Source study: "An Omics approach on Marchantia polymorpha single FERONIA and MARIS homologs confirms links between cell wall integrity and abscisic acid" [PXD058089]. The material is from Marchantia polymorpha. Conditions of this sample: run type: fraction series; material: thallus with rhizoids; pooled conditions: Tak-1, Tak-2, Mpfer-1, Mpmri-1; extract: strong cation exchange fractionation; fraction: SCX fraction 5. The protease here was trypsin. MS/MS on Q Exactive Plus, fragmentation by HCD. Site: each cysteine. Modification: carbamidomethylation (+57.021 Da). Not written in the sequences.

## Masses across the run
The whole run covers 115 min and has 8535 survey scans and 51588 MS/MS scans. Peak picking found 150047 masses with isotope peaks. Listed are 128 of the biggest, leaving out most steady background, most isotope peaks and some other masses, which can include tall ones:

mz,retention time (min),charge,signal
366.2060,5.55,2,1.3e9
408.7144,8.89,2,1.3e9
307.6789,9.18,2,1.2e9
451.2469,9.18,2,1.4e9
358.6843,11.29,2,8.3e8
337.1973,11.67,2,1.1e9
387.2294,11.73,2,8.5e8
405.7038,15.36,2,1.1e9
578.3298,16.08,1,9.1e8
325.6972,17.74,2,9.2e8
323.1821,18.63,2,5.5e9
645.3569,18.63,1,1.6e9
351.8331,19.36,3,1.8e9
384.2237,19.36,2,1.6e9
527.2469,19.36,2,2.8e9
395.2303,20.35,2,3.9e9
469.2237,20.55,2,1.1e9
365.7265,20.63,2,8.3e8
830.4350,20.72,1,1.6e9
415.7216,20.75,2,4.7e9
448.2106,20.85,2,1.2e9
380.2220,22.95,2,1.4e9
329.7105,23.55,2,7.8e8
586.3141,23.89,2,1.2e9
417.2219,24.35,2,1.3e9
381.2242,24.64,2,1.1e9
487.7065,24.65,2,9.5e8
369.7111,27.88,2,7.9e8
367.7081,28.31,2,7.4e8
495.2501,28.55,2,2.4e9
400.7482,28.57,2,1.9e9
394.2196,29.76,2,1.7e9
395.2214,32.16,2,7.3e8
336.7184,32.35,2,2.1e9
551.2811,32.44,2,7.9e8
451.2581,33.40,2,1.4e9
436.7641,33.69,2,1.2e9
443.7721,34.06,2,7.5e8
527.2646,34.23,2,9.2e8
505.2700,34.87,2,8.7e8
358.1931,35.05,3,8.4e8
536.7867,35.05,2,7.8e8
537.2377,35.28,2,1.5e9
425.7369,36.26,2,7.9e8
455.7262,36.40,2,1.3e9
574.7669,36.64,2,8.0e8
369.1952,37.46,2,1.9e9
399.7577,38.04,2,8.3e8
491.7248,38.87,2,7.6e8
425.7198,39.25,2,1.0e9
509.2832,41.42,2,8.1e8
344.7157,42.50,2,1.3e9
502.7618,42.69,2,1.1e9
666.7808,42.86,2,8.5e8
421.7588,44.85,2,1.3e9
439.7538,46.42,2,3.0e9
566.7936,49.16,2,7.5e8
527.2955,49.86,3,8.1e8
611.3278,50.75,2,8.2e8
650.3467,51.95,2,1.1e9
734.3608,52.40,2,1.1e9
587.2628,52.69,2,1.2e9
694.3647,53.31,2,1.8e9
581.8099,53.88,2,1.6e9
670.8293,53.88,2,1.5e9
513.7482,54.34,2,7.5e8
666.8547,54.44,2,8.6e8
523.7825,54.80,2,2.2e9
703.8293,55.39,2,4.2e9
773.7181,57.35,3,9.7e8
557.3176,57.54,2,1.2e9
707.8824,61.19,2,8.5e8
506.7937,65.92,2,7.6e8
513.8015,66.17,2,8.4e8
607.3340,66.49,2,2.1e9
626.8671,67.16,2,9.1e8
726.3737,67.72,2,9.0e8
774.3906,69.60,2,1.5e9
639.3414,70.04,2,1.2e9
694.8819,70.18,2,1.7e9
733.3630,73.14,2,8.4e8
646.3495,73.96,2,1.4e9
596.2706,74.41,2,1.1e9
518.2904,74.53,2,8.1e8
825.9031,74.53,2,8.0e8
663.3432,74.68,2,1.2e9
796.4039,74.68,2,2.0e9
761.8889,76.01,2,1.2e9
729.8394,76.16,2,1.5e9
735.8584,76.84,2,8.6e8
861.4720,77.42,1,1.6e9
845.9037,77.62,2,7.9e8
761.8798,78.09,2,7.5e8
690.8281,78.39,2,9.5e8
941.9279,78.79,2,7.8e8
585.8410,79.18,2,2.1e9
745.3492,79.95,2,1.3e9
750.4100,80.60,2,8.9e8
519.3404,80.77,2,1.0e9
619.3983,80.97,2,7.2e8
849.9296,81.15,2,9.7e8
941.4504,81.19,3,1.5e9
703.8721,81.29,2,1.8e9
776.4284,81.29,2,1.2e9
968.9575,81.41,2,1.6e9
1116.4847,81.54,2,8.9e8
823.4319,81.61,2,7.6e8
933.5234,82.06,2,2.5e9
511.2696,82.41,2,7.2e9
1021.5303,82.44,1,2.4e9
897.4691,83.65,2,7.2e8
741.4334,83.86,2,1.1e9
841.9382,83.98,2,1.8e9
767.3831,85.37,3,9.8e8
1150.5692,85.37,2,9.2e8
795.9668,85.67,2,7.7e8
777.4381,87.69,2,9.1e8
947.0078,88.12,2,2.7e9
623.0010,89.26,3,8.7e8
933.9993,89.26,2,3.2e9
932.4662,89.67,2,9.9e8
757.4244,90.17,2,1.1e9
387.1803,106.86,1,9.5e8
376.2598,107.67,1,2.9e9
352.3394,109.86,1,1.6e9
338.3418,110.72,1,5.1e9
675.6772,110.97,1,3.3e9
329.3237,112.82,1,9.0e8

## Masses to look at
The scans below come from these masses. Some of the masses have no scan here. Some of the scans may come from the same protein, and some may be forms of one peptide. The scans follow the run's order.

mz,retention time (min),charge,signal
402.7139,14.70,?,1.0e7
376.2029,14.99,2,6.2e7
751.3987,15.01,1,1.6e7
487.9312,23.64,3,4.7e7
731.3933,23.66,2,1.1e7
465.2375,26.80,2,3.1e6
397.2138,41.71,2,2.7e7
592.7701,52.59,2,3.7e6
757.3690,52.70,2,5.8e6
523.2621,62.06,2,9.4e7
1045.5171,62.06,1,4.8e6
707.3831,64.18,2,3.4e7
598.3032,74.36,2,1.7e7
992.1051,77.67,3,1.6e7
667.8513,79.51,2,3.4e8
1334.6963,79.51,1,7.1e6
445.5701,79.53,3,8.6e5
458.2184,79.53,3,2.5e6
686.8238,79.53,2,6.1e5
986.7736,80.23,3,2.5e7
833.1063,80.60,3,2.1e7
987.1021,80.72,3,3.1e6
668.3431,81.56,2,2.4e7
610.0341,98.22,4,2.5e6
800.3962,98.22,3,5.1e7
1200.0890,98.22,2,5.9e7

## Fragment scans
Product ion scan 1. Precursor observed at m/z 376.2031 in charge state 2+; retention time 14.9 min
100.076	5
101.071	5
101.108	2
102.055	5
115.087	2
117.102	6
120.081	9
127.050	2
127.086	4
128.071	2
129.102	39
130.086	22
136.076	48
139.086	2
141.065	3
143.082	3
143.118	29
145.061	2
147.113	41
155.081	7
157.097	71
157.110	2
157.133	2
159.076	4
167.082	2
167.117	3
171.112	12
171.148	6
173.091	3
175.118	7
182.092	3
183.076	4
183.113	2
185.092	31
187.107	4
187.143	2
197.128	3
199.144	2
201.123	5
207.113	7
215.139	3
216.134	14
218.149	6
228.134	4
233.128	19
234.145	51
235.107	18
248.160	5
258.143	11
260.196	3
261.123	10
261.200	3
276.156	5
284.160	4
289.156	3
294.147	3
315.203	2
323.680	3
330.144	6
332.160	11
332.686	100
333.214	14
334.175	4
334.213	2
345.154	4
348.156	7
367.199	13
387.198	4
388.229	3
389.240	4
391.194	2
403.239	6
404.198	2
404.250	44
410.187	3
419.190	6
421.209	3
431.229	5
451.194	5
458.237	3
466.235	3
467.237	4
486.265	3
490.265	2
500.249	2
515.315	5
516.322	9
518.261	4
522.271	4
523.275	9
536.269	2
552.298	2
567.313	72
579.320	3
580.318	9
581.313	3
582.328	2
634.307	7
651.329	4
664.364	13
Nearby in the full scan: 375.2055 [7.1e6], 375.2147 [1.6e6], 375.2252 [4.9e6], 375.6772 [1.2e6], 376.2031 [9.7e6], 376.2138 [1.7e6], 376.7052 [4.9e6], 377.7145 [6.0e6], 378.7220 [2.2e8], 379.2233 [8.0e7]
Annotation:
147.113 → y1 +K
234.145 → y2 +S
333.214 → y3 +V
404.250 → y4 +A
567.313 → y5 +Y
284.160 → y5^2
664.364 → y6 +P
332.686 → y6^2
185.092 → b2 +SP
348.156 → b3 +Y
419.190 → b4 +A
518.261 → b5 +V
129.102 → y1-H2O
130.086 → y1-NH3
216.134 → y2-H2O
315.203 → y3-H2O
323.680 → y6-H2O^2
167.082 → b2-H2O
330.144 → b3-H2O
500.249 → b5-H2O
157.097 → a2
490.265 → a5
367.199 → parent-H2O^2
143.118 → AV-CO internal
171.112 → AV internal
187.107 → VS internal
207.113 → YA-CO internal
233.128 → PY-CO internal
235.107 → YA internal
258.143 → AVS internal
261.123 → PY internal
332.160 → PYA internal
334.175 → YAV internal
421.209 → YAVS internal
431.229 → PYAV internal
101.108 → K immonium
136.076 → Y immonium
Best hit: SPYAVSK - near certain
From: GDP-mannose 4,6-dehydratase (AXG93_673s1280, A0A176WK22)

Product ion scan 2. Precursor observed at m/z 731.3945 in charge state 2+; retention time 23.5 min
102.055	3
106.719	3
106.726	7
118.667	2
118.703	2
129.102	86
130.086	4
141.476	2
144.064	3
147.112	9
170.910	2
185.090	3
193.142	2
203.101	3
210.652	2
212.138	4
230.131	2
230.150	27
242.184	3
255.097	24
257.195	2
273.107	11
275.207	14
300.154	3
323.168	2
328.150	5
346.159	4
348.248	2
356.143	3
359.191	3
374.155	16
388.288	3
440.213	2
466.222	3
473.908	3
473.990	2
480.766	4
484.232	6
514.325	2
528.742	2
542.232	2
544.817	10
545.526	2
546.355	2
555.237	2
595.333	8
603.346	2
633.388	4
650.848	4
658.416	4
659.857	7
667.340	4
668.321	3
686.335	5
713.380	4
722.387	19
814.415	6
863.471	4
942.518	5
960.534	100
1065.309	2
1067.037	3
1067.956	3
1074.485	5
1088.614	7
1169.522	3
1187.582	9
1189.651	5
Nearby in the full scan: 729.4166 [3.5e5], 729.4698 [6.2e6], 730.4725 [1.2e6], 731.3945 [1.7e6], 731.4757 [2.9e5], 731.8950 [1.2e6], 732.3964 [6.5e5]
Annotation:
147.112 → y1 +K
275.207 → y2 +K
388.288 → y3 +L
546.355 → y5 +SA
633.388 → y6 +S
863.471 → y8 +TE
960.534 → y9 +P
480.766 → y9^2
1088.614 → y10 +K
544.817 → y10^2
1189.651 → y11 +T
595.333 → y11^2
659.857 → y12^2 +E
144.064 → b1 +(ac)-T
273.107 → b2 +E
374.155 → b3 +T
1074.485 → b10
1187.582 → b11 +L
129.102 → y1-H2O
130.086 → y1-NH3
257.195 → y2-H2O
942.518 → y9-H2O
650.848 → y12-H2O^2
255.097 → b2-H2O
356.143 → b3-H2O
484.232 → b4-H2O
528.742 → b10-H2O^2
346.159 → a3
722.387 → parent-H2O^2
212.138 → TK-H2O internal
230.150 → TK internal
242.184 → LK internal
328.150 → PTE internal
359.191 → ETK internal
102.055 → E immonium
Best hit: (ac)-TETKPTESSALKK - near certain
From: GDP-mannose 4,6-dehydratase (AXG93_673s1280, A0A176WK22)

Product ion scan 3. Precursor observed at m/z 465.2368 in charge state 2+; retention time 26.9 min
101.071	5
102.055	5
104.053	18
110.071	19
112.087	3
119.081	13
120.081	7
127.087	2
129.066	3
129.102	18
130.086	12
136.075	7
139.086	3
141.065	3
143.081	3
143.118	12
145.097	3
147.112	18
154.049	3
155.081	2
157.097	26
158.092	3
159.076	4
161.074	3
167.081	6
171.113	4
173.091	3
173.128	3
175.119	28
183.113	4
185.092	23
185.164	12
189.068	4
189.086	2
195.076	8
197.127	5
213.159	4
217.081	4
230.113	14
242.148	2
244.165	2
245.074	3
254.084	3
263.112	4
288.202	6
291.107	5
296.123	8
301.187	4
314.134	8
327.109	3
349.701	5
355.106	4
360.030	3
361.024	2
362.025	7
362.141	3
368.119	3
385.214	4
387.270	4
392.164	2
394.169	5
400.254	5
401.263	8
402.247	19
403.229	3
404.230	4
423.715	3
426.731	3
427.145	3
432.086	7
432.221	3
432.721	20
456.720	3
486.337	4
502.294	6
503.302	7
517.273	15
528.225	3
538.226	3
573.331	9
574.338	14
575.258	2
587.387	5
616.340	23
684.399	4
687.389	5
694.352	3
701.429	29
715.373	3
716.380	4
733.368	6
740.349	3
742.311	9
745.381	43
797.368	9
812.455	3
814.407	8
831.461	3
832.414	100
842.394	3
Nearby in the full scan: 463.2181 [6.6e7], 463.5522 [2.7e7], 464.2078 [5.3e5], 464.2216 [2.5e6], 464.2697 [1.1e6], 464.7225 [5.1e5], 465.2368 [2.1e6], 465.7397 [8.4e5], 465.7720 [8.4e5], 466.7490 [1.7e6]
Annotation:
175.119 → y1 +R
288.202 → y2 +L
402.247 → y3 +N
517.273 → y4 +D
616.340 → y5 +V
745.381 → y6 +E
832.414 → y7 +S
185.092 → b2 +PS
314.134 → b3 +E
528.225 → b5 +VD
158.092 → y1-NH3
385.214 → y3-NH3
814.407 → y7-H2O
167.081 → b2-H2O
296.123 → b3-H2O
157.097 → a2
456.720 → parent-NH3^2
189.086 → SE-CO internal
217.081 → SE internal
102.055 → E immonium
112.087 → R-NH3 immonium
Best hit: PSEVDNLR - near certain
From: GDP-mannose 4,6-dehydratase (AXG93_673s1280, A0A176WK22)

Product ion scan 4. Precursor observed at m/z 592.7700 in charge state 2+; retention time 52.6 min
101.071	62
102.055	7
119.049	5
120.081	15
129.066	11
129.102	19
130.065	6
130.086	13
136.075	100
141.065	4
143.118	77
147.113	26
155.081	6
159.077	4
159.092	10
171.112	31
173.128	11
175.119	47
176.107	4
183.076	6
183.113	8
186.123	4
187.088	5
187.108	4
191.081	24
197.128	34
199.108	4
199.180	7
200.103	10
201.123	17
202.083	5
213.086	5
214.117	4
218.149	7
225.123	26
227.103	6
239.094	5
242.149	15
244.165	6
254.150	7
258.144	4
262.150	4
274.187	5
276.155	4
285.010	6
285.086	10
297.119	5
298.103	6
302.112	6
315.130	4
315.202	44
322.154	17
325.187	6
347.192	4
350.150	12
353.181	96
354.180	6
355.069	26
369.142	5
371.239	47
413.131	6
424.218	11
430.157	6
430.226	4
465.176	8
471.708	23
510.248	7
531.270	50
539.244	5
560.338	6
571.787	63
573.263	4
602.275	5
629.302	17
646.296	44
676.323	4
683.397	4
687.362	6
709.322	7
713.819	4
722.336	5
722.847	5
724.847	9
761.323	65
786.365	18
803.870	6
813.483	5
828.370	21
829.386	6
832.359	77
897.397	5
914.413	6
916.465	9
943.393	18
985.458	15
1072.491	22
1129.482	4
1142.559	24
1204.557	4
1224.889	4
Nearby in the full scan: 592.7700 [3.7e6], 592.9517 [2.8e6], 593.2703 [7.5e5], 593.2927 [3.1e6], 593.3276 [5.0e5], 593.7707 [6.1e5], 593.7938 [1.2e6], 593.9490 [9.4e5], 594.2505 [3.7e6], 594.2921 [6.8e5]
Annotation:
175.119 → y1 +R
274.187 → y2 +V
371.239 → y3 +P
531.270 → y4 +C
646.296 → y5 +D
761.323 → y6 +D
832.359 → y7 +A
225.123 → b2 +(pyro)-QL
353.181 → b3 +Q
424.218 → b4 +A
539.244 → b5 +D
943.393 → y8-NH3
471.708 → y8-H2O^2
197.128 → a2
325.187 → a3
315.130 → QAD internal
430.157 → QADD internal
101.071 → Q immonium
Best hit: (pyro)-QLQADDCPVR - near certain
From: S1 motif domain-containing protein (AXG93_2909s1020, A0A176WBY4)
Likely interfering peptide: AVYWDPETQKEDPAK (3+), giving y1 147.113, b2 171.112, y2 218.149, y3 315.202, y4 430.226, y6 687.362, y8 916.465, y10 1142.559

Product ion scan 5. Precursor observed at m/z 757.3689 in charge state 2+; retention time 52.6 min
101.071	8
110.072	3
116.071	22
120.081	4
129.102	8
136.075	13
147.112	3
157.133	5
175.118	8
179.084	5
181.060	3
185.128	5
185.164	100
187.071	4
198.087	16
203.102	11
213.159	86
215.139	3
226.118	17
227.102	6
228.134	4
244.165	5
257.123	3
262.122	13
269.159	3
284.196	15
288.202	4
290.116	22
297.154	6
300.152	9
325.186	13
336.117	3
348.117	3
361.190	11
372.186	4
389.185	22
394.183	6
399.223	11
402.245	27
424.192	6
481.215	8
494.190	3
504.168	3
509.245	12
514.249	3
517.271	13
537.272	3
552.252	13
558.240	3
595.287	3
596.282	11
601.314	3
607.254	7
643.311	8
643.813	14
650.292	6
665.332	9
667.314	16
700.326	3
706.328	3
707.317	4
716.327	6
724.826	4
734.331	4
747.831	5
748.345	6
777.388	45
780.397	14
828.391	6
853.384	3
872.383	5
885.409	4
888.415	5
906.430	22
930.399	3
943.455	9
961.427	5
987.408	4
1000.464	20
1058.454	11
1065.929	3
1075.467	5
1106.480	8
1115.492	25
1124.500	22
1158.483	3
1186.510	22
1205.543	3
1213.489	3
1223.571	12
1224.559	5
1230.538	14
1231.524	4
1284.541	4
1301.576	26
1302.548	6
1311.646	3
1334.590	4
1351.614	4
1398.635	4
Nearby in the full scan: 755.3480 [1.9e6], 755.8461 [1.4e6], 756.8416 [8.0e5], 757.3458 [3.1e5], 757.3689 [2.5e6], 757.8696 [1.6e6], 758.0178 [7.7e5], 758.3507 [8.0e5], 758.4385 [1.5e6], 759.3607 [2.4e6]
Annotation:
116.071 → y1 +P
372.186 → y3 +QQ
509.245 → y4 +H
596.282 → y5 +S
667.314 → y6 +A
780.397 → y7 +I
943.455 → y8 +Y
1230.538 → y11 +DN(deam)G
1301.576 → y12 +A
213.159 → b2 +VL
284.196 → b3 +A
399.223 → b4 +D
514.249 → b5 +N(deam)
734.331 → b7 +GY
226.118 → y2-H2O
227.102 → y2-NH3
650.292 → y6-NH3
607.254 → y11-NH3^2
1284.541 → y12-NH3
716.327 → b7-H2O
185.164 → a2
157.133 → LA-CO internal
185.128 → LA internal
187.071 → AD internal
257.123 → QQ internal
300.152 → LAD internal
336.117 → N(deam)GY internal
394.183 → HQQ internal
424.192 → ASHQ internal
481.215 → SHQQ internal
101.071 → Q immonium
110.072 → H immonium
136.075 → Y immonium
Best hit: VLADN(deam)GYIASHQQP - near certain
From: GDP-mannose 4,6-dehydratase (AXG93_673s1280, A0A176WK22)

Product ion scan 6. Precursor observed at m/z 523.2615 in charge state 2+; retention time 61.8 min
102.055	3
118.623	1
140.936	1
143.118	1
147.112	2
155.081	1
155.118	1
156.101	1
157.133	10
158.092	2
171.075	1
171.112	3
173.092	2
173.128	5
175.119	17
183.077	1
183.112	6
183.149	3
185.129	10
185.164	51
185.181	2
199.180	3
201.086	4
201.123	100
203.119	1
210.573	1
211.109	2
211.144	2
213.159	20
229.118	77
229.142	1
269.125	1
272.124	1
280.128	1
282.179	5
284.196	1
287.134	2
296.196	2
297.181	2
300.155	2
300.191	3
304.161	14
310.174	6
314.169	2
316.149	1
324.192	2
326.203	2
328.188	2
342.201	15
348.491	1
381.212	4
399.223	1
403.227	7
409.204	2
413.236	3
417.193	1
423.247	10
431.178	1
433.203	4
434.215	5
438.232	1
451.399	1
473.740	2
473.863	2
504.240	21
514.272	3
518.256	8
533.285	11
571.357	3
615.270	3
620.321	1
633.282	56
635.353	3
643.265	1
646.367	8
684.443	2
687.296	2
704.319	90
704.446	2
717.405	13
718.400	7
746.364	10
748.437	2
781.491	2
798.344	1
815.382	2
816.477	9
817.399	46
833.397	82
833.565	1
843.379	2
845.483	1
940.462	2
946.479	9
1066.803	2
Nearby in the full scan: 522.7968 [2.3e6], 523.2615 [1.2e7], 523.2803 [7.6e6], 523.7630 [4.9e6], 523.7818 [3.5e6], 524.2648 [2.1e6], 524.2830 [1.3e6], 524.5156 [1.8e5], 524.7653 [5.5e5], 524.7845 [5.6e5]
Annotation:
175.119 → y1 +R
304.161 → y2 +E
433.203 → y3 +E
504.240 → y4 +A
633.282 → y5 +E
704.319 → y6 +A
817.399 → y7 +L
409.204 → y7^2
229.118 → b2 +DL
342.201 → b3 +L
413.236 → b4 +A
158.092 → y1-NH3
287.134 → y2-NH3
615.270 → y5-H2O
687.296 → y6-NH3
211.109 → b2-H2O
324.192 → b3-H2O
201.123 → a2
157.133 → LA-CO internal
173.092 → AE-CO internal
183.077 → AE-H2O internal
185.129 → LA internal
201.086 → AE internal
272.124 → AEA internal
314.169 → LAE internal
102.055 → E immonium
Best hit: DLLAEAEER - near certain
From: S1 motif domain-containing protein (AXG93_2909s1020, A0A176WBY4)
Likely interfering peptide: EVVAIVMQR (2+), giving b3 328.188, b4 399.223, y3 434.215, y4 533.285, y5 646.367, y6 717.405, y7 816.477

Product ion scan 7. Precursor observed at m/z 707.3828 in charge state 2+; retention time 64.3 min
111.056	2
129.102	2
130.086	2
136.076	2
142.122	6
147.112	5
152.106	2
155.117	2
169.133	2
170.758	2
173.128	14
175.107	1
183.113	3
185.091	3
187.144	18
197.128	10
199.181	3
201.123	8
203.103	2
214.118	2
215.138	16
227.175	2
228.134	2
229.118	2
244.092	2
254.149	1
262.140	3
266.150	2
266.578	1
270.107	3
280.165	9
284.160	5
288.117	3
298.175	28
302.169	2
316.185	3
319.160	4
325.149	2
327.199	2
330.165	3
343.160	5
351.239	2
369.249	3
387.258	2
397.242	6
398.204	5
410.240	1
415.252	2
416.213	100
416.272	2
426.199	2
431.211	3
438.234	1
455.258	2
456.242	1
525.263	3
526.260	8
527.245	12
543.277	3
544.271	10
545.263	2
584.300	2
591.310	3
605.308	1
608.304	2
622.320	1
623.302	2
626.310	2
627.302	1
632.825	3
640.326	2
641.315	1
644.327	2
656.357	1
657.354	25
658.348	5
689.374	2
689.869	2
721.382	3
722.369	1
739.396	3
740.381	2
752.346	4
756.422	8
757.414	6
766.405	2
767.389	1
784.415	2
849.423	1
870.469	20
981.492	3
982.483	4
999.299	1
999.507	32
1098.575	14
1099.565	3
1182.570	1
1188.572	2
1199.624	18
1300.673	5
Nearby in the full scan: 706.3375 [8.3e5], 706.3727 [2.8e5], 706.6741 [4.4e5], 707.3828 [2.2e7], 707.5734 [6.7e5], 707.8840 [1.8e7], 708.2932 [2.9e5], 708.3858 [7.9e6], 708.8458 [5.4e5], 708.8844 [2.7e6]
Annotation:
147.112 → y1 +K
262.140 → y2 +D
319.160 → y3 +G
416.213 → y4 +P
544.271 → y5 +Q
657.354 → y6 +L
756.422 → y7 +V
870.469 → y8 +N
999.507 → y9 +E
1098.575 → y10 +V
1199.624 → y11 +T
1300.673 → y12 +T
215.138 → b2 +IT
316.185 → b3 +T
415.252 → b4 +V
757.414 → b7 +ENV
129.102 → y1-H2O
130.086 → y1-NH3
398.204 → y4-H2O
526.260 → y5-H2O
527.245 → y5-NH3
981.492 → y9-H2O
982.483 → y9-NH3
591.310 → y11-H2O^2
197.128 → b2-H2O
298.175 → b3-H2O
397.242 → b4-H2O
640.326 → b6-H2O
641.315 → b6-NH3
739.396 → b7-H2O
740.381 → b7-NH3
187.144 → a2
387.258 → a4
173.128 → TV-CO internal
175.107 → TT-CO internal
183.113 → TV-H2O internal
185.091 → TT-H2O internal
201.123 → TV internal
203.103 → TT internal
214.118 → NV internal
229.118 → VE internal
244.092 → EN internal
270.107 → PGD internal
284.160 → TTV-H2O internal
302.169 → TTV internal
325.149 → VEN-H2O internal
327.199 → NVL internal
330.165 → TVE internal
343.160 → VEN internal
431.211 → TTVE internal
455.258 → NVLQ internal
456.242 → ENVL internal
Best hit: ITTVENVLQPGDK - near certain
From: S1 motif domain-containing protein (AXG93_2909s1020, A0A176WBY4)

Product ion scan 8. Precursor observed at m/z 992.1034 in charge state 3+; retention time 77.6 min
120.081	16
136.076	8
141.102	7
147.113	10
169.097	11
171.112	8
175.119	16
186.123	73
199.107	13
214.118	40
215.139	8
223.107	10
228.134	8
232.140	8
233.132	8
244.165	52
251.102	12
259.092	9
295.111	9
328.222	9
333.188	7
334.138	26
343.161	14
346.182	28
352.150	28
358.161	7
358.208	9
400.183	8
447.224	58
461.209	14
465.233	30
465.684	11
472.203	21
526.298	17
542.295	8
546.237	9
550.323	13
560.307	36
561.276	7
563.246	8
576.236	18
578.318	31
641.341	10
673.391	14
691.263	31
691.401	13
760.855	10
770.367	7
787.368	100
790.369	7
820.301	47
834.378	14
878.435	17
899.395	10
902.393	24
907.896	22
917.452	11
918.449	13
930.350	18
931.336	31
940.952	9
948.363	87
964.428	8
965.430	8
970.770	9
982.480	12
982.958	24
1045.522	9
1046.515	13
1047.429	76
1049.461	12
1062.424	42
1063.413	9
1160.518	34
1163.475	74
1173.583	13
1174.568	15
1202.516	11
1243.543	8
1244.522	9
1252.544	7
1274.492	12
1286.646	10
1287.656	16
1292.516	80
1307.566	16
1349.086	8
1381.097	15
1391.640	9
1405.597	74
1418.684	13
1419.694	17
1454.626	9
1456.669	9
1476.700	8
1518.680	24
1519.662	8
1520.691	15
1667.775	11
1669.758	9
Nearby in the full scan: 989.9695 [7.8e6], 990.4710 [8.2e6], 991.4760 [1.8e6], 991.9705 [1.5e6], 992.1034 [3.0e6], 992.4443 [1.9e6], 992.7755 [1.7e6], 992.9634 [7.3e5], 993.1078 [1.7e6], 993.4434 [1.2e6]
Annotation:
175.119 → y1 +R
232.140 → y2 +G
346.182 → y3 +N
461.209 → y4 +D
576.236 → y5 +D
691.263 → y6 +D
820.301 → y7 +E
948.363 → y8 +Q
1047.429 → y9 +V
1160.518 → y10 +I
1307.566 → y11 +M(ox)
1454.626 → y12 +F
1202.516 → y21^2
1381.097 → y24^2 +EEV
214.118 → b2 +NV
343.161 → b3 +E
472.203 → b4 +E
878.435 → b8
1391.640 → b13
1520.691 → b14 +E
760.855 → b14^2
834.378 → b15^2 +F
907.896 → b16^2 +M(ox)
964.428 → b17^2 +I
930.350 → y8-H2O
931.336 → y8-NH3
465.684 → y8-H2O^2
1519.662 → y13-CH4SO
1243.543 → y22-NH3^2
899.395 → b16-NH3^2
186.123 → a2
970.770 → parent-CH4SO^3
358.161 → VEE internal
120.081 → F immonium
Best hit: NVEEVGLHPGTEEEFM(ox)IVQEDDDNGR - near certain
From: S1 motif domain-containing protein (AXG93_2909s1020, A0A176WBY4)

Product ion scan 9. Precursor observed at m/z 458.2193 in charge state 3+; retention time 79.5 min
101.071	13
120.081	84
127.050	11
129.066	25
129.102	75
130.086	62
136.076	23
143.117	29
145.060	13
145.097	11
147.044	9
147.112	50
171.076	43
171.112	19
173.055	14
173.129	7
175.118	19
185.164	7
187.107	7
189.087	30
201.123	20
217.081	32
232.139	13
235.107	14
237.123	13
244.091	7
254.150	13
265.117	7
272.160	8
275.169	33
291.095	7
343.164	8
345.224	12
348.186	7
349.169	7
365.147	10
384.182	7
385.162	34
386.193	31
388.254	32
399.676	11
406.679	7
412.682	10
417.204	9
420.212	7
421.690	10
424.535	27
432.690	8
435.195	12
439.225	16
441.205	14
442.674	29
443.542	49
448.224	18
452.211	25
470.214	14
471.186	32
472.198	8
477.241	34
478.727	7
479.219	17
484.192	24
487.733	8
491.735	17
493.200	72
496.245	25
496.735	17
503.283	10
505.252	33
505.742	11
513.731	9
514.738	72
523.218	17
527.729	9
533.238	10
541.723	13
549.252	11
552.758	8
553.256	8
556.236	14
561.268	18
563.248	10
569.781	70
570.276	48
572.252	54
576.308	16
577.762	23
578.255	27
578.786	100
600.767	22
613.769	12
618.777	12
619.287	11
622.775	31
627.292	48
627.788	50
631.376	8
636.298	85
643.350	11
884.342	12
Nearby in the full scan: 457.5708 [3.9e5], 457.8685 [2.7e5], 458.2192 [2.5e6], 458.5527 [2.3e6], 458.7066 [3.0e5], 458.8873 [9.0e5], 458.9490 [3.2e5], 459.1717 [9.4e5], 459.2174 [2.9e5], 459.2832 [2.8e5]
Annotation:
147.112 → y1 +K
275.169 → y3 +GA
388.254 → y4 +I
505.252 → y10^2
578.786 → y11^2 +F
386.193 → y11^3
636.298 → y12^2 +D
424.535 → y12^3
217.081 → b2 +TD
129.102 → y1-H2O
130.086 → y1-NH3
201.123 → y2-NH3
523.218 → y5-H2O
439.225 → y9-H2O^2
496.245 → y10-H2O^2
496.735 → y10-NH3^2
569.781 → y11-H2O^2
570.276 → y11-NH3^2
627.292 → y12-H2O^2
627.788 → y12-NH3^2
189.087 → a2
452.211 → parent-H2O^3
120.081 → F immonium
Best hit: TDFNGALIDIGAK plus a calcium ion in place of two protons (+37.947 Da), site not determined - very likely
From: S1 motif domain-containing protein (AXG93_2909s1020, A0A176WBY4)

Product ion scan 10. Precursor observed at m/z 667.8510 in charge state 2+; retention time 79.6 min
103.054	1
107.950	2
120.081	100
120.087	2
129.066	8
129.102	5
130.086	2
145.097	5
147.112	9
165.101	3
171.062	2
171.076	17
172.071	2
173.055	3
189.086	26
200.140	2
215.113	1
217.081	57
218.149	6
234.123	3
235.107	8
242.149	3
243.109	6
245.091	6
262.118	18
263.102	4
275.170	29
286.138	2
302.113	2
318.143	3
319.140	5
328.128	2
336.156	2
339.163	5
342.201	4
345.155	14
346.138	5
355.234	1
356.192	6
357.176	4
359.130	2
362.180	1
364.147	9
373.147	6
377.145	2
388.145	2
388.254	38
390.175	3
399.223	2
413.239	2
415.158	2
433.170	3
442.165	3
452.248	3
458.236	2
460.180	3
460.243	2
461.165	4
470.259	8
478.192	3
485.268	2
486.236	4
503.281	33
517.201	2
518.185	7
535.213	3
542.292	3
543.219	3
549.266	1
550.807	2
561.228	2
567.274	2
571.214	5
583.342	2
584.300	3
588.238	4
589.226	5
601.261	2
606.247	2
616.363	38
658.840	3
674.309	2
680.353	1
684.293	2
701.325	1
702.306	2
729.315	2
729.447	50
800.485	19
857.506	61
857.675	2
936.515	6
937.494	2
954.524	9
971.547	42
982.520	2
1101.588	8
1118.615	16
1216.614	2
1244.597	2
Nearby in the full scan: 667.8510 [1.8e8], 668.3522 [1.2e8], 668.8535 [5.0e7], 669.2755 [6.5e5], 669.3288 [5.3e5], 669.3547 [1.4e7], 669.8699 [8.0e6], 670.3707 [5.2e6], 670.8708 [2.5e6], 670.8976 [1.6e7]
Relative to scan 9, this peptide measures about 37.95 Da lighter. The peaks in common include scan 9's b2, y1, y3 and y4.
Annotation:
147.112 → y1 +K
218.149 → y2 +A
275.170 → y3 +G
388.254 → y4 +I
503.281 → y5 +D
616.363 → y6 +I
729.447 → y7 +L
800.485 → y8 +A
857.506 → y9 +G
971.547 → y10 +N
1118.615 → y11 +F
217.081 → b2 +TD
364.147 → b3 +F
478.192 → b4 +N
535.213 → b5 +G
606.247 → b6 +A
129.102 → y1-H2O
130.086 → y1-NH3
200.140 → y2-H2O
485.268 → y5-H2O
954.524 → y10-NH3
1101.588 → y11-NH3
550.807 → y11-H2O^2
1216.614 → y12-NH3
346.138 → b3-H2O
460.180 → b4-H2O
461.165 → b4-NH3
517.201 → b5-H2O
518.185 → b5-NH3
588.238 → b6-H2O
589.226 → b6-NH3
701.325 → b7-H2O
702.306 → b7-NH3
189.086 → a2
336.156 → a3
658.840 → parent-H2O^2
129.066 → GA internal
172.071 → NG internal
234.123 → FN-CO internal
235.107 → DF-CO internal
242.149 → GAL internal
243.109 → NGA internal
262.118 → FN internal
263.102 → DF internal
286.138 → DIG internal
319.140 → FNG internal
342.201 → LID internal
355.234 → GALI internal
356.192 → NGAL internal
357.176 → DIGA internal
377.145 → DFN internal
390.175 → FNGA internal
399.223 → IDIG internal
413.239 → ALID internal
120.081 → F immonium
Best hit: TDFNGALIDIGAK - near certain
From: S1 motif domain-containing protein (AXG93_2909s1020, A0A176WBY4)

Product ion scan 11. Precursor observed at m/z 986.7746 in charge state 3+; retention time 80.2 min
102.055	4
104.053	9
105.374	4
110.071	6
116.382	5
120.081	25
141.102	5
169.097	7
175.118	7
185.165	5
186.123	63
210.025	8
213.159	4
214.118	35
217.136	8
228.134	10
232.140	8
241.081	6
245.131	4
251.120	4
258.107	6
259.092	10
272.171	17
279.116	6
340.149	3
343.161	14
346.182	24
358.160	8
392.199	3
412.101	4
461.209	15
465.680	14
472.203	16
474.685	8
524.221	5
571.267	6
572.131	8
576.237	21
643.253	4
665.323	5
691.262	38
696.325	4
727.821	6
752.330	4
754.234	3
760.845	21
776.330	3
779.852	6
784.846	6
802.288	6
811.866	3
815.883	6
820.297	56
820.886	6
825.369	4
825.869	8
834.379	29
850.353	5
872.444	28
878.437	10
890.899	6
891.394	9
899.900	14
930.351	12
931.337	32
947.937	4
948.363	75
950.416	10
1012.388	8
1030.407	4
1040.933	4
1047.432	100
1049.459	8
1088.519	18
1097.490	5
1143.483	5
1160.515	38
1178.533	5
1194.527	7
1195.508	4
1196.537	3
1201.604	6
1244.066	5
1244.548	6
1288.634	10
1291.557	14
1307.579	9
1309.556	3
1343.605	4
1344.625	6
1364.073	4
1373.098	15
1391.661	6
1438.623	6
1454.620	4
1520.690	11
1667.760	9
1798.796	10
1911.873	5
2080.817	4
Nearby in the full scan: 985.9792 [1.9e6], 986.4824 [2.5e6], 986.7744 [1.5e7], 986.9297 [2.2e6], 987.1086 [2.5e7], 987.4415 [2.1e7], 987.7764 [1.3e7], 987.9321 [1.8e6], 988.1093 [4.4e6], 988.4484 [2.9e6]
Compared with scan 8, the neutral mass is about 15.99 Da lighter. Shared peaks include scan 8's y3, y4, y5, y6, y7, y8, y9 and y10. Moved by the same mass, divided by the ion's charge: scan 8's b16^2 to 899.900, y11 to 1291.557, y12 to 1438.623, y21^2 to 1194.527, y24^2 to 1373.098.
Annotation:
175.118 → y1 +R
232.140 → y2 +G
346.182 → y3 +N
461.209 → y4 +D
576.237 → y5 +D
691.262 → y6 +D
820.297 → y7 +E
948.363 → y8 +Q
474.685 → y8^2
1047.432 → y9 +V
524.221 → y9^2
1160.515 → y10 +I
1291.557 → y11 +M
1438.623 → y12 +F
1040.933 → y18^2
1194.527 → y21^2 +GLH
1244.066 → y22^2 +V
1373.098 → y24^2 +EE
214.118 → b2 +NV
343.161 → b3 +E
472.203 → b4 +E
571.267 → b5 +V
878.437 → b8 +GLH
696.325 → b13^2
1520.690 → b14 +E
760.845 → b14^2
1667.760 → b15 +F
834.379 → b15^2
1798.796 → b16 +M
899.900 → b16^2
1911.873 → b17 +I
802.288 → y7-H2O
930.351 → y8-H2O
931.337 → y8-NH3
465.680 → y8-H2O^2
1030.407 → y9-NH3
1143.483 → y10-NH3
752.330 → b14-NH3^2
825.369 → b15-H2O^2
825.869 → b15-NH3^2
890.899 → b16-H2O^2
891.394 → b16-NH3^2
186.123 → a2
185.165 → IV-CO internal
213.159 → IV internal
217.136 → MI-CO internal
228.134 → VQ internal
241.081 → EE-H2O internal
245.131 → MI internal
251.120 → FM-CO internal
258.107 → QE internal
259.092 → EE internal
279.116 → FM internal
340.149 → VEE-H2O internal
358.160 → VEE internal
392.199 → FMI internal
643.253 → PGTEEE internal
102.055 → E immonium
104.053 → M immonium
110.071 → H immonium
120.081 → F immonium
Best hit: NVEEVGLHPGTEEEFMIVQEDDDNGR - near certain
From: S1 motif domain-containing protein (AXG93_2909s1020, A0A176WBY4)

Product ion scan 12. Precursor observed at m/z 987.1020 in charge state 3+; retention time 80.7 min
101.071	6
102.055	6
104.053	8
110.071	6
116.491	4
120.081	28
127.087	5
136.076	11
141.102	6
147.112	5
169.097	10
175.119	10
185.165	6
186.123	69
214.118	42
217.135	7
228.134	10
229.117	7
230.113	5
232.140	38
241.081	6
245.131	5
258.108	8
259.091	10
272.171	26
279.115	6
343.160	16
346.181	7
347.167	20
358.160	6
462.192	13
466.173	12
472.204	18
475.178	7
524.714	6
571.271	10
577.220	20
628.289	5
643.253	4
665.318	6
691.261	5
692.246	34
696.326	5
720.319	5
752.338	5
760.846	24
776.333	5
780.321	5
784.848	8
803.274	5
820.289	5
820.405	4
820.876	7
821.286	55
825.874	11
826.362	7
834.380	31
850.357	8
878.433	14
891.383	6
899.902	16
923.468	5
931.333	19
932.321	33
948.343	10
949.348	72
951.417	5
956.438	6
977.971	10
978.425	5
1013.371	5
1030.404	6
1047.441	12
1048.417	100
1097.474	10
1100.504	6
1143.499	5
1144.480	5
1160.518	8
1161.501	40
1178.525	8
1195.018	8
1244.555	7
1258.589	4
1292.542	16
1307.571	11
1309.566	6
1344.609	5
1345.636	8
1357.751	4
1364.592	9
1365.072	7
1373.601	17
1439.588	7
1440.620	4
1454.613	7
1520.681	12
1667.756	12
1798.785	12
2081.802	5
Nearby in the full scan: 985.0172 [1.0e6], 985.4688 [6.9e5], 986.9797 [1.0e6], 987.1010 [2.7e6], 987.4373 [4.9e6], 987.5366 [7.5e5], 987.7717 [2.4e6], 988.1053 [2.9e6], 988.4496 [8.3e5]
Against scan 11, this peptide measures about 0.98 Da heavier. Recurring here: that scan's b14, b14^2, b15, b15^2, b16, b16^2, y1 and y2. Shifted by that mass: scan 11's y3 to 347.167, y4 to 462.192, y5 to 577.220, y6 to 692.246, y7 to 821.286.
Annotation:
175.119 → y1 +R
232.140 → y2 +G
347.167 → y3 +N(deam)
462.192 → y4 +D
577.220 → y5 +D
692.246 → y6 +D
821.286 → y7 +E
949.348 → y8 +Q
475.178 → y8^2
1048.417 → y9 +V
524.714 → y9^2
1161.501 → y10 +I
1292.542 → y11 +M
1195.018 → y21^2
1244.555 → y22^2 +V
1373.601 → y24^2 +EE
214.118 → b2 +NV
343.160 → b3 +E
472.204 → b4 +E
571.271 → b5 +V
628.289 → b6 +G
878.433 → b8 +LH
696.326 → b13^2
1520.681 → b14 +E
760.846 → b14^2
1667.756 → b15 +F
834.380 → b15^2
1798.785 → b16 +M
899.902 → b16^2
956.438 → b17^2 +I
1364.592 → b24^2
803.274 → y7-H2O
931.333 → y8-H2O
932.321 → y8-NH3
466.173 → y8-H2O^2
1030.404 → y9-H2O
1143.499 → y10-H2O
1144.480 → y10-NH3
1365.072 → y24-NH3^2
752.338 → b14-NH3^2
825.874 → b15-NH3^2
891.383 → b16-NH3^2
186.123 → a2
217.135 → MI-CO internal
228.134 → VQ internal
229.117 → VE internal
230.113 → QE-CO internal
241.081 → EE-H2O internal
245.131 → MI internal
258.108 → QE internal
259.091 → EE internal
279.115 → FM internal
358.160 → VEE internal
643.253 → PGTEEE internal
101.071 → Q immonium
102.055 → E immonium
104.053 → M immonium
110.071 → H immonium
120.081 → F immonium
Best hit: NVEEVGLHPGTEEEFMIVQEDDDN(deam)GR - near certain
From: S1 motif domain-containing protein (AXG93_2909s1020, A0A176WBY4)

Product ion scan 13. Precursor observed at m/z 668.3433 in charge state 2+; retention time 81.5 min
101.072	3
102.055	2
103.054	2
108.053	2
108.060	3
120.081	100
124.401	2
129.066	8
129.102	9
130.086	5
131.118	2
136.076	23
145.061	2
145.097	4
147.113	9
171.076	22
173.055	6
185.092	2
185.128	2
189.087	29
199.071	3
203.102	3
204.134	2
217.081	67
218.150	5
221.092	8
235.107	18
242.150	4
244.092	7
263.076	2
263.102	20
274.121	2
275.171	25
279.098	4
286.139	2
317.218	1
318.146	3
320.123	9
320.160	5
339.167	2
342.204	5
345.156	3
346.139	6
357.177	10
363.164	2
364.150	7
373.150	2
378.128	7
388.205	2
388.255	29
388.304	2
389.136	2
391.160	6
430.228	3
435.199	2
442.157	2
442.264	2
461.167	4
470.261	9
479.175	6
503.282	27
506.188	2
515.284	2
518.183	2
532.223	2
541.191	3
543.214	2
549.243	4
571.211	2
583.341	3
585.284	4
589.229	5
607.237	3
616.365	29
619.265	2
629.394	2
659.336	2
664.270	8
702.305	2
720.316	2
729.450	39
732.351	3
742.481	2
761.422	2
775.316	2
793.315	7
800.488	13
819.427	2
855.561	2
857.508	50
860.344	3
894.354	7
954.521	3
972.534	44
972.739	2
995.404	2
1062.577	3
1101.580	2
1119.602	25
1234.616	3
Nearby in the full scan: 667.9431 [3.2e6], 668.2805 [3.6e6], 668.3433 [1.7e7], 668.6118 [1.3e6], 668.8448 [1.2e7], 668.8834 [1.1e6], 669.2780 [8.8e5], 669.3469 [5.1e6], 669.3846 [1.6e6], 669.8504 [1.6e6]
Against scan 10, this peptide measures about 0.98 Da heavier. Recurring here: that scan's y2, y3, y4, y5, y6, y7, y8 and y9. Shifted by that mass: scan 10's b4 to 479.175, b6 to 607.237, y10 to 972.534, y11 to 1119.602.
Annotation:
147.113 → y1 +K
218.150 → y2 +A
275.171 → y3 +G
388.255 → y4 +I
503.282 → y5 +D
616.365 → y6 +I
729.450 → y7 +L
800.488 → y8 +A
857.508 → y9 +G
972.534 → y10 +N(deam)
1119.602 → y11 +F
217.081 → b2 +TD
364.150 → b3 +F
479.175 → b4 +N(deam)
607.237 → b6 +GA
720.316 → b7 +L
129.102 → y1-H2O
130.086 → y1-NH3
954.521 → y10-H2O
199.071 → b2-H2O
346.139 → b3-H2O
461.167 → b4-H2O
518.183 → b5-H2O
589.229 → b6-H2O
702.305 → b7-H2O
189.087 → a2
659.336 → parent-H2O^2
101.072 → GA-CO internal
129.066 → GA internal
145.061 → N(deam)G-CO internal
173.055 → N(deam)G internal
185.128 → AL internal
235.107 → DF-CO internal
242.150 → GAL internal
244.092 → N(deam)GA internal
263.102 → DF internal
286.139 → DIG internal
320.123 → FN(deam)G internal
342.204 → LID internal
357.177 → N(deam)GAL internal
378.128 → DFN(deam) internal
391.160 → FN(deam)GA internal
120.081 → F immonium
Best hit: TDFN(deam)GALIDIGAK - near certain
From: S1 motif domain-containing protein (AXG93_2909s1020, A0A176WBY4)

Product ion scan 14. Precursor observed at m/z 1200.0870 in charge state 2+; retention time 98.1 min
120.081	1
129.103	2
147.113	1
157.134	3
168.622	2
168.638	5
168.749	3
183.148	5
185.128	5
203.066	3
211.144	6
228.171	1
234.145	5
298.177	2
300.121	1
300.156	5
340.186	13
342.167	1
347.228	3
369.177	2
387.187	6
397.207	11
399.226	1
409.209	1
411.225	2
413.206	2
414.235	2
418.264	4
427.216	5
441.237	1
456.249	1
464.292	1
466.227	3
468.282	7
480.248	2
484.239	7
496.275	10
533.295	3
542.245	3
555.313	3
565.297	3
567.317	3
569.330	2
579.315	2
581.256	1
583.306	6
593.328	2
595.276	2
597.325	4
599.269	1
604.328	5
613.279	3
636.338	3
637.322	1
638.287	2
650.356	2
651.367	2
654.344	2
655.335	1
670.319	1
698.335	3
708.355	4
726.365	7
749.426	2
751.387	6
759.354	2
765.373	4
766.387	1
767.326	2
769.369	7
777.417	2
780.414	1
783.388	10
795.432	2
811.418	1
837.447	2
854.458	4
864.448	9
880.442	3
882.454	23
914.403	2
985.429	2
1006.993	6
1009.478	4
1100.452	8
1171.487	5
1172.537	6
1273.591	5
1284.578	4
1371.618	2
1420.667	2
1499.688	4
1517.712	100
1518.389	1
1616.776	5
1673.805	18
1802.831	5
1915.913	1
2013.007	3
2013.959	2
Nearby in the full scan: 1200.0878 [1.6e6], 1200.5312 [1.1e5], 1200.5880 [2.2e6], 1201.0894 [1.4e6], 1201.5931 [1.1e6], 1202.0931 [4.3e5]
Annotation:
147.113 → y1 +K
234.145 → y2 +S
347.228 → y3 +L
418.264 → y4 +A
533.295 → y5 +D
604.328 → y6 +A
751.387 → y7 +F
880.442 → y8 +E
1009.478 → y9 +E
1172.537 → y10 +Y
1273.591 → y11 +T
1420.667 → y12 +F
1517.712 → y13 +P
759.354 → y13^2
1616.776 → y14 +V
1673.805 → y15 +G
1802.831 → y16 +E
1915.913 → y17 +L
2013.007 → y18 +P
1006.993 → y18^2
185.128 → b2 +AL
300.156 → b3 +D
387.187 → b4 +S
484.239 → b5 +P
597.325 → b6 +L
726.365 → b7 +E
783.388 → b8 +G
882.454 → b9 +V
129.103 → y1-H2O
1499.688 → y13-H2O
369.177 → b4-H2O
466.227 → b5-H2O
579.315 → b6-H2O
708.355 → b7-H2O
765.373 → b8-H2O
864.448 → b9-H2O
157.134 → a2
569.330 → a6
854.458 → a9
183.148 → PL-CO internal
203.066 → DS internal
211.144 → PL internal
298.177 → SPL internal
340.186 → PLE internal
397.207 → PLEG internal
399.226 → LEGV internal
427.216 → SPLE internal
496.275 → PLEGV internal
593.328 → PLEGVP internal
767.326 → PFTYEE internal
120.081 → F immonium
Best hit: ALDSPLEGVPFTYEEFADALSK - near certain
From: S1 motif domain-containing protein (AXG93_2909s1020, A0A176WBY4)

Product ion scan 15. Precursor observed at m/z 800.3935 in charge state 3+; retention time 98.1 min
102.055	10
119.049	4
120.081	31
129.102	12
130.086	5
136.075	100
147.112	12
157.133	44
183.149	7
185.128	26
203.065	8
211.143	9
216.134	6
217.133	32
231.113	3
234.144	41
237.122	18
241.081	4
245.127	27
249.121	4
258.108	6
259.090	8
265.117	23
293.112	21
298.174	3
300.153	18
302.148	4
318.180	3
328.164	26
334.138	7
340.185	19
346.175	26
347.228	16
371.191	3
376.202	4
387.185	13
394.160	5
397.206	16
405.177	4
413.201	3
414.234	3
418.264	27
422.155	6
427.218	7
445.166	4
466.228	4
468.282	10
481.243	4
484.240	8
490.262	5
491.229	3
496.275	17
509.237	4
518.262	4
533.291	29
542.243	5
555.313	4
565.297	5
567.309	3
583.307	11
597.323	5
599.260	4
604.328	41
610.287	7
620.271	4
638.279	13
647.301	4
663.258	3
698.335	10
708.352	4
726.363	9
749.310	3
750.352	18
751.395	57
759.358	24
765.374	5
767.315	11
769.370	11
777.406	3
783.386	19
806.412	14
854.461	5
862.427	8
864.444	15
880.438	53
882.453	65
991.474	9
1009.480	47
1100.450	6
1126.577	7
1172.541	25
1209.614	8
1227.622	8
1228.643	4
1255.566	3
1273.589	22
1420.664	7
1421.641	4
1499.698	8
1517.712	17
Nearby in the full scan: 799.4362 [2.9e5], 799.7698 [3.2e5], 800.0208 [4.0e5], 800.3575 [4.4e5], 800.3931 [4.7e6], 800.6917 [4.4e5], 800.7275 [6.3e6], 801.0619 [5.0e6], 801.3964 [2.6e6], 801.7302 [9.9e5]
Same neutral mass as scan 14, at another charge and at about the same time. Recurring here: that scan's y7, y8, y9, y10, y11, y12, y13 and y13^2.
Annotation:
147.112 → y1 +K
234.144 → y2 +S
347.228 → y3 +L
418.264 → y4 +A
533.291 → y5 +D
604.328 → y6 +A
751.395 → y7 +F
376.202 → y7^2
880.438 → y8 +E
1009.480 → y9 +E
1172.541 → y10 +Y
1273.589 → y11 +T
1420.664 → y12 +F
1517.712 → y13 +P
759.358 → y13^2
185.128 → b2 +AL
300.153 → b3 +D
387.185 → b4 +S
484.240 → b5 +P
597.323 → b6 +L
726.363 → b7 +E
783.386 → b8 +G
882.453 → b9 +V
1126.577 → b11 +PF
1227.622 → b12 +T
129.102 → y1-H2O
130.086 → y1-NH3
216.134 → y2-H2O
862.427 → y8-H2O
991.474 → y9-H2O
1499.698 → y13-H2O
750.352 → y13-H2O^2
466.228 → b5-H2O
708.352 → b7-H2O
765.374 → b8-H2O
864.444 → b9-H2O
1209.614 → b12-H2O
157.133 → a2
854.461 → a9
183.149 → PL-CO internal
203.065 → DS internal
211.143 → PL internal
217.133 → PF-CO internal
231.113 → FT-H2O internal
237.122 → TY-CO internal
241.081 → EE-H2O internal
245.127 → PF internal
249.121 → FT internal
258.108 → ADA internal
259.090 → EE internal
265.117 → TY internal
293.112 → YE internal
298.174 → SPL internal
328.164 → PFT-H2O internal
334.138 → FAD internal
340.185 → PLE internal
346.175 → PFT internal
371.191 → ADAL internal
394.160 → TYE internal
397.206 → PLEG internal
405.177 → FADA internal
413.201 → LDSP internal
422.155 → YEE internal
427.218 → SPLE internal
496.275 → PLEGV internal
509.237 → PFTY internal
638.279 → PFTYE internal
102.055 → E immonium
120.081 → F immonium
136.075 → Y immonium
Best hit: ALDSPLEGVPFTYEEFADALSK - near certain
From: S1 motif domain-containing protein (AXG93_2909s1020, A0A176WBY4)

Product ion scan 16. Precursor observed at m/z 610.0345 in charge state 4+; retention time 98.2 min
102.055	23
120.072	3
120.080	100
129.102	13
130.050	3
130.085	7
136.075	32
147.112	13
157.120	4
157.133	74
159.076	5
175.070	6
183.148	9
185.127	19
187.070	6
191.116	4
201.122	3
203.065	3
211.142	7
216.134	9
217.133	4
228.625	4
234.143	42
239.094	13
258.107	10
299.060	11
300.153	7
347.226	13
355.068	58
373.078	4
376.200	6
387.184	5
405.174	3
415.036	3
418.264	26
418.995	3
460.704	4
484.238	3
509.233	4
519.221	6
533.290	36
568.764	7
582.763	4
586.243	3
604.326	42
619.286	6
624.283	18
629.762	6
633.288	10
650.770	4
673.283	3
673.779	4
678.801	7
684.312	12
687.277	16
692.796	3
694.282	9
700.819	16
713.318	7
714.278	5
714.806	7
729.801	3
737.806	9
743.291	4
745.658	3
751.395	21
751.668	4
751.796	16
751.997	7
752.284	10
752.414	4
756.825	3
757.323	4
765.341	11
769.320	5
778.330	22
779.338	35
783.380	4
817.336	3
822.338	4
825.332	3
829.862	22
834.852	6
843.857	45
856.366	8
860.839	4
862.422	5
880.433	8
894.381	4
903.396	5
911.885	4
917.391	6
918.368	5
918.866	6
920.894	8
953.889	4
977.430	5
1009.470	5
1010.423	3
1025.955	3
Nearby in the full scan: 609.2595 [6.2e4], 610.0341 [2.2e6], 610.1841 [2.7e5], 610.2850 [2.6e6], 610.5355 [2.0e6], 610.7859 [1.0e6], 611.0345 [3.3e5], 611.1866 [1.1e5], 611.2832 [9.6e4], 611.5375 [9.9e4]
Annotation: nothing assigned
Best hit: unidentified

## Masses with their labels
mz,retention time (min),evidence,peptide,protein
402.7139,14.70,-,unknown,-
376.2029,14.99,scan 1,SPYAVSK,"GDP-mannose 4,6-dehydratase (A0A176WK22)"
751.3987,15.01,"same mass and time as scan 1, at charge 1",SPYAVSK,"GDP-mannose 4,6-dehydratase (A0A176WK22)"
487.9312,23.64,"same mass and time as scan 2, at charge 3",(ac)-TETKPTESSALKK,"GDP-mannose 4,6-dehydratase (A0A176WK22)"
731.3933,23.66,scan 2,(ac)-TETKPTESSALKK,"GDP-mannose 4,6-dehydratase (A0A176WK22)"
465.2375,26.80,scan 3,PSEVDNLR,"GDP-mannose 4,6-dehydratase (A0A176WK22)"
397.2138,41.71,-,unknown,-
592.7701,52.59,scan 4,(pyro)-QLQADDCPVR,S1 motif domain-containing protein (A0A176WBY4)
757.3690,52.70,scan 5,VLADN(deam)GYIASHQQP,"GDP-mannose 4,6-dehydratase (A0A176WK22)"
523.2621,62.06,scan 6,DLLAEAEER,S1 motif domain-containing protein (A0A176WBY4)
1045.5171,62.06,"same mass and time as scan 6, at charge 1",DLLAEAEER,S1 motif domain-containing protein (A0A176WBY4)
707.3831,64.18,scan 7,ITTVENVLQPGDK,S1 motif domain-containing protein (A0A176WBY4)
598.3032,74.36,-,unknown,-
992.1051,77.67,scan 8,NVEEVGLHPGTEEEFM(ox)IVQEDDDNGR,S1 motif domain-containing protein (A0A176WBY4)
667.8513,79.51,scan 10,TDFNGALIDIGAK,S1 motif domain-containing protein (A0A176WBY4)
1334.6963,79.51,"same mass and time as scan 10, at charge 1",TDFNGALIDIGAK,S1 motif domain-containing protein (A0A176WBY4)
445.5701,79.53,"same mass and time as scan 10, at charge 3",TDFNGALIDIGAK,S1 motif domain-containing protein (A0A176WBY4)
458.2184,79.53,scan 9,"TDFNGALIDIGAK and a calcium ion in place of two protons (+37.947 Da), position not fixed by the fragments",S1 motif domain-containing protein (A0A176WBY4)
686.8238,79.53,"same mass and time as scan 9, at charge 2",TDFNGALIDIGAK with a calcium ion in place of two protons (+37.947 Da); the site is not settled,S1 motif domain-containing protein (A0A176WBY4)
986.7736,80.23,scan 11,NVEEVGLHPGTEEEFMIVQEDDDNGR,S1 motif domain-containing protein (A0A176WBY4)
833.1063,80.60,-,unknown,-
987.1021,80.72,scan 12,NVEEVGLHPGTEEEFMIVQEDDDN(deam)GR,S1 motif domain-containing protein (A0A176WBY4)
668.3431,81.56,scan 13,TDFN(deam)GALIDIGAK,S1 motif domain-containing protein (A0A176WBY4)
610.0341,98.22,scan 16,unknown,-
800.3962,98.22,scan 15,ALDSPLEGVPFTYEEFADALSK,S1 motif domain-containing protein (A0A176WBY4)
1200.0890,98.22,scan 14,ALDSPLEGVPFTYEEFADALSK,S1 motif domain-containing protein (A0A176WBY4)

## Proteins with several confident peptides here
- Scans 1, 2, 3 and 5: 4 peptides of GDP-mannose 4,6-dehydratase (AXG93_673s1280, A0A176WK22). These scans cover residues 88-100, 252-258, 384-391 and 429-442 of its 442 residues.
- Scans 4, 6, 7, 8, 9, 10, 11, 12, 13, 14 and 15: 6 peptides of S1 motif domain-containing protein (AXG93_2909s1020, A0A176WBY4). These scans cover residues 72-80, 84-105, 123-135, 152-177, 196-205 and 287-299 of its 399 residues.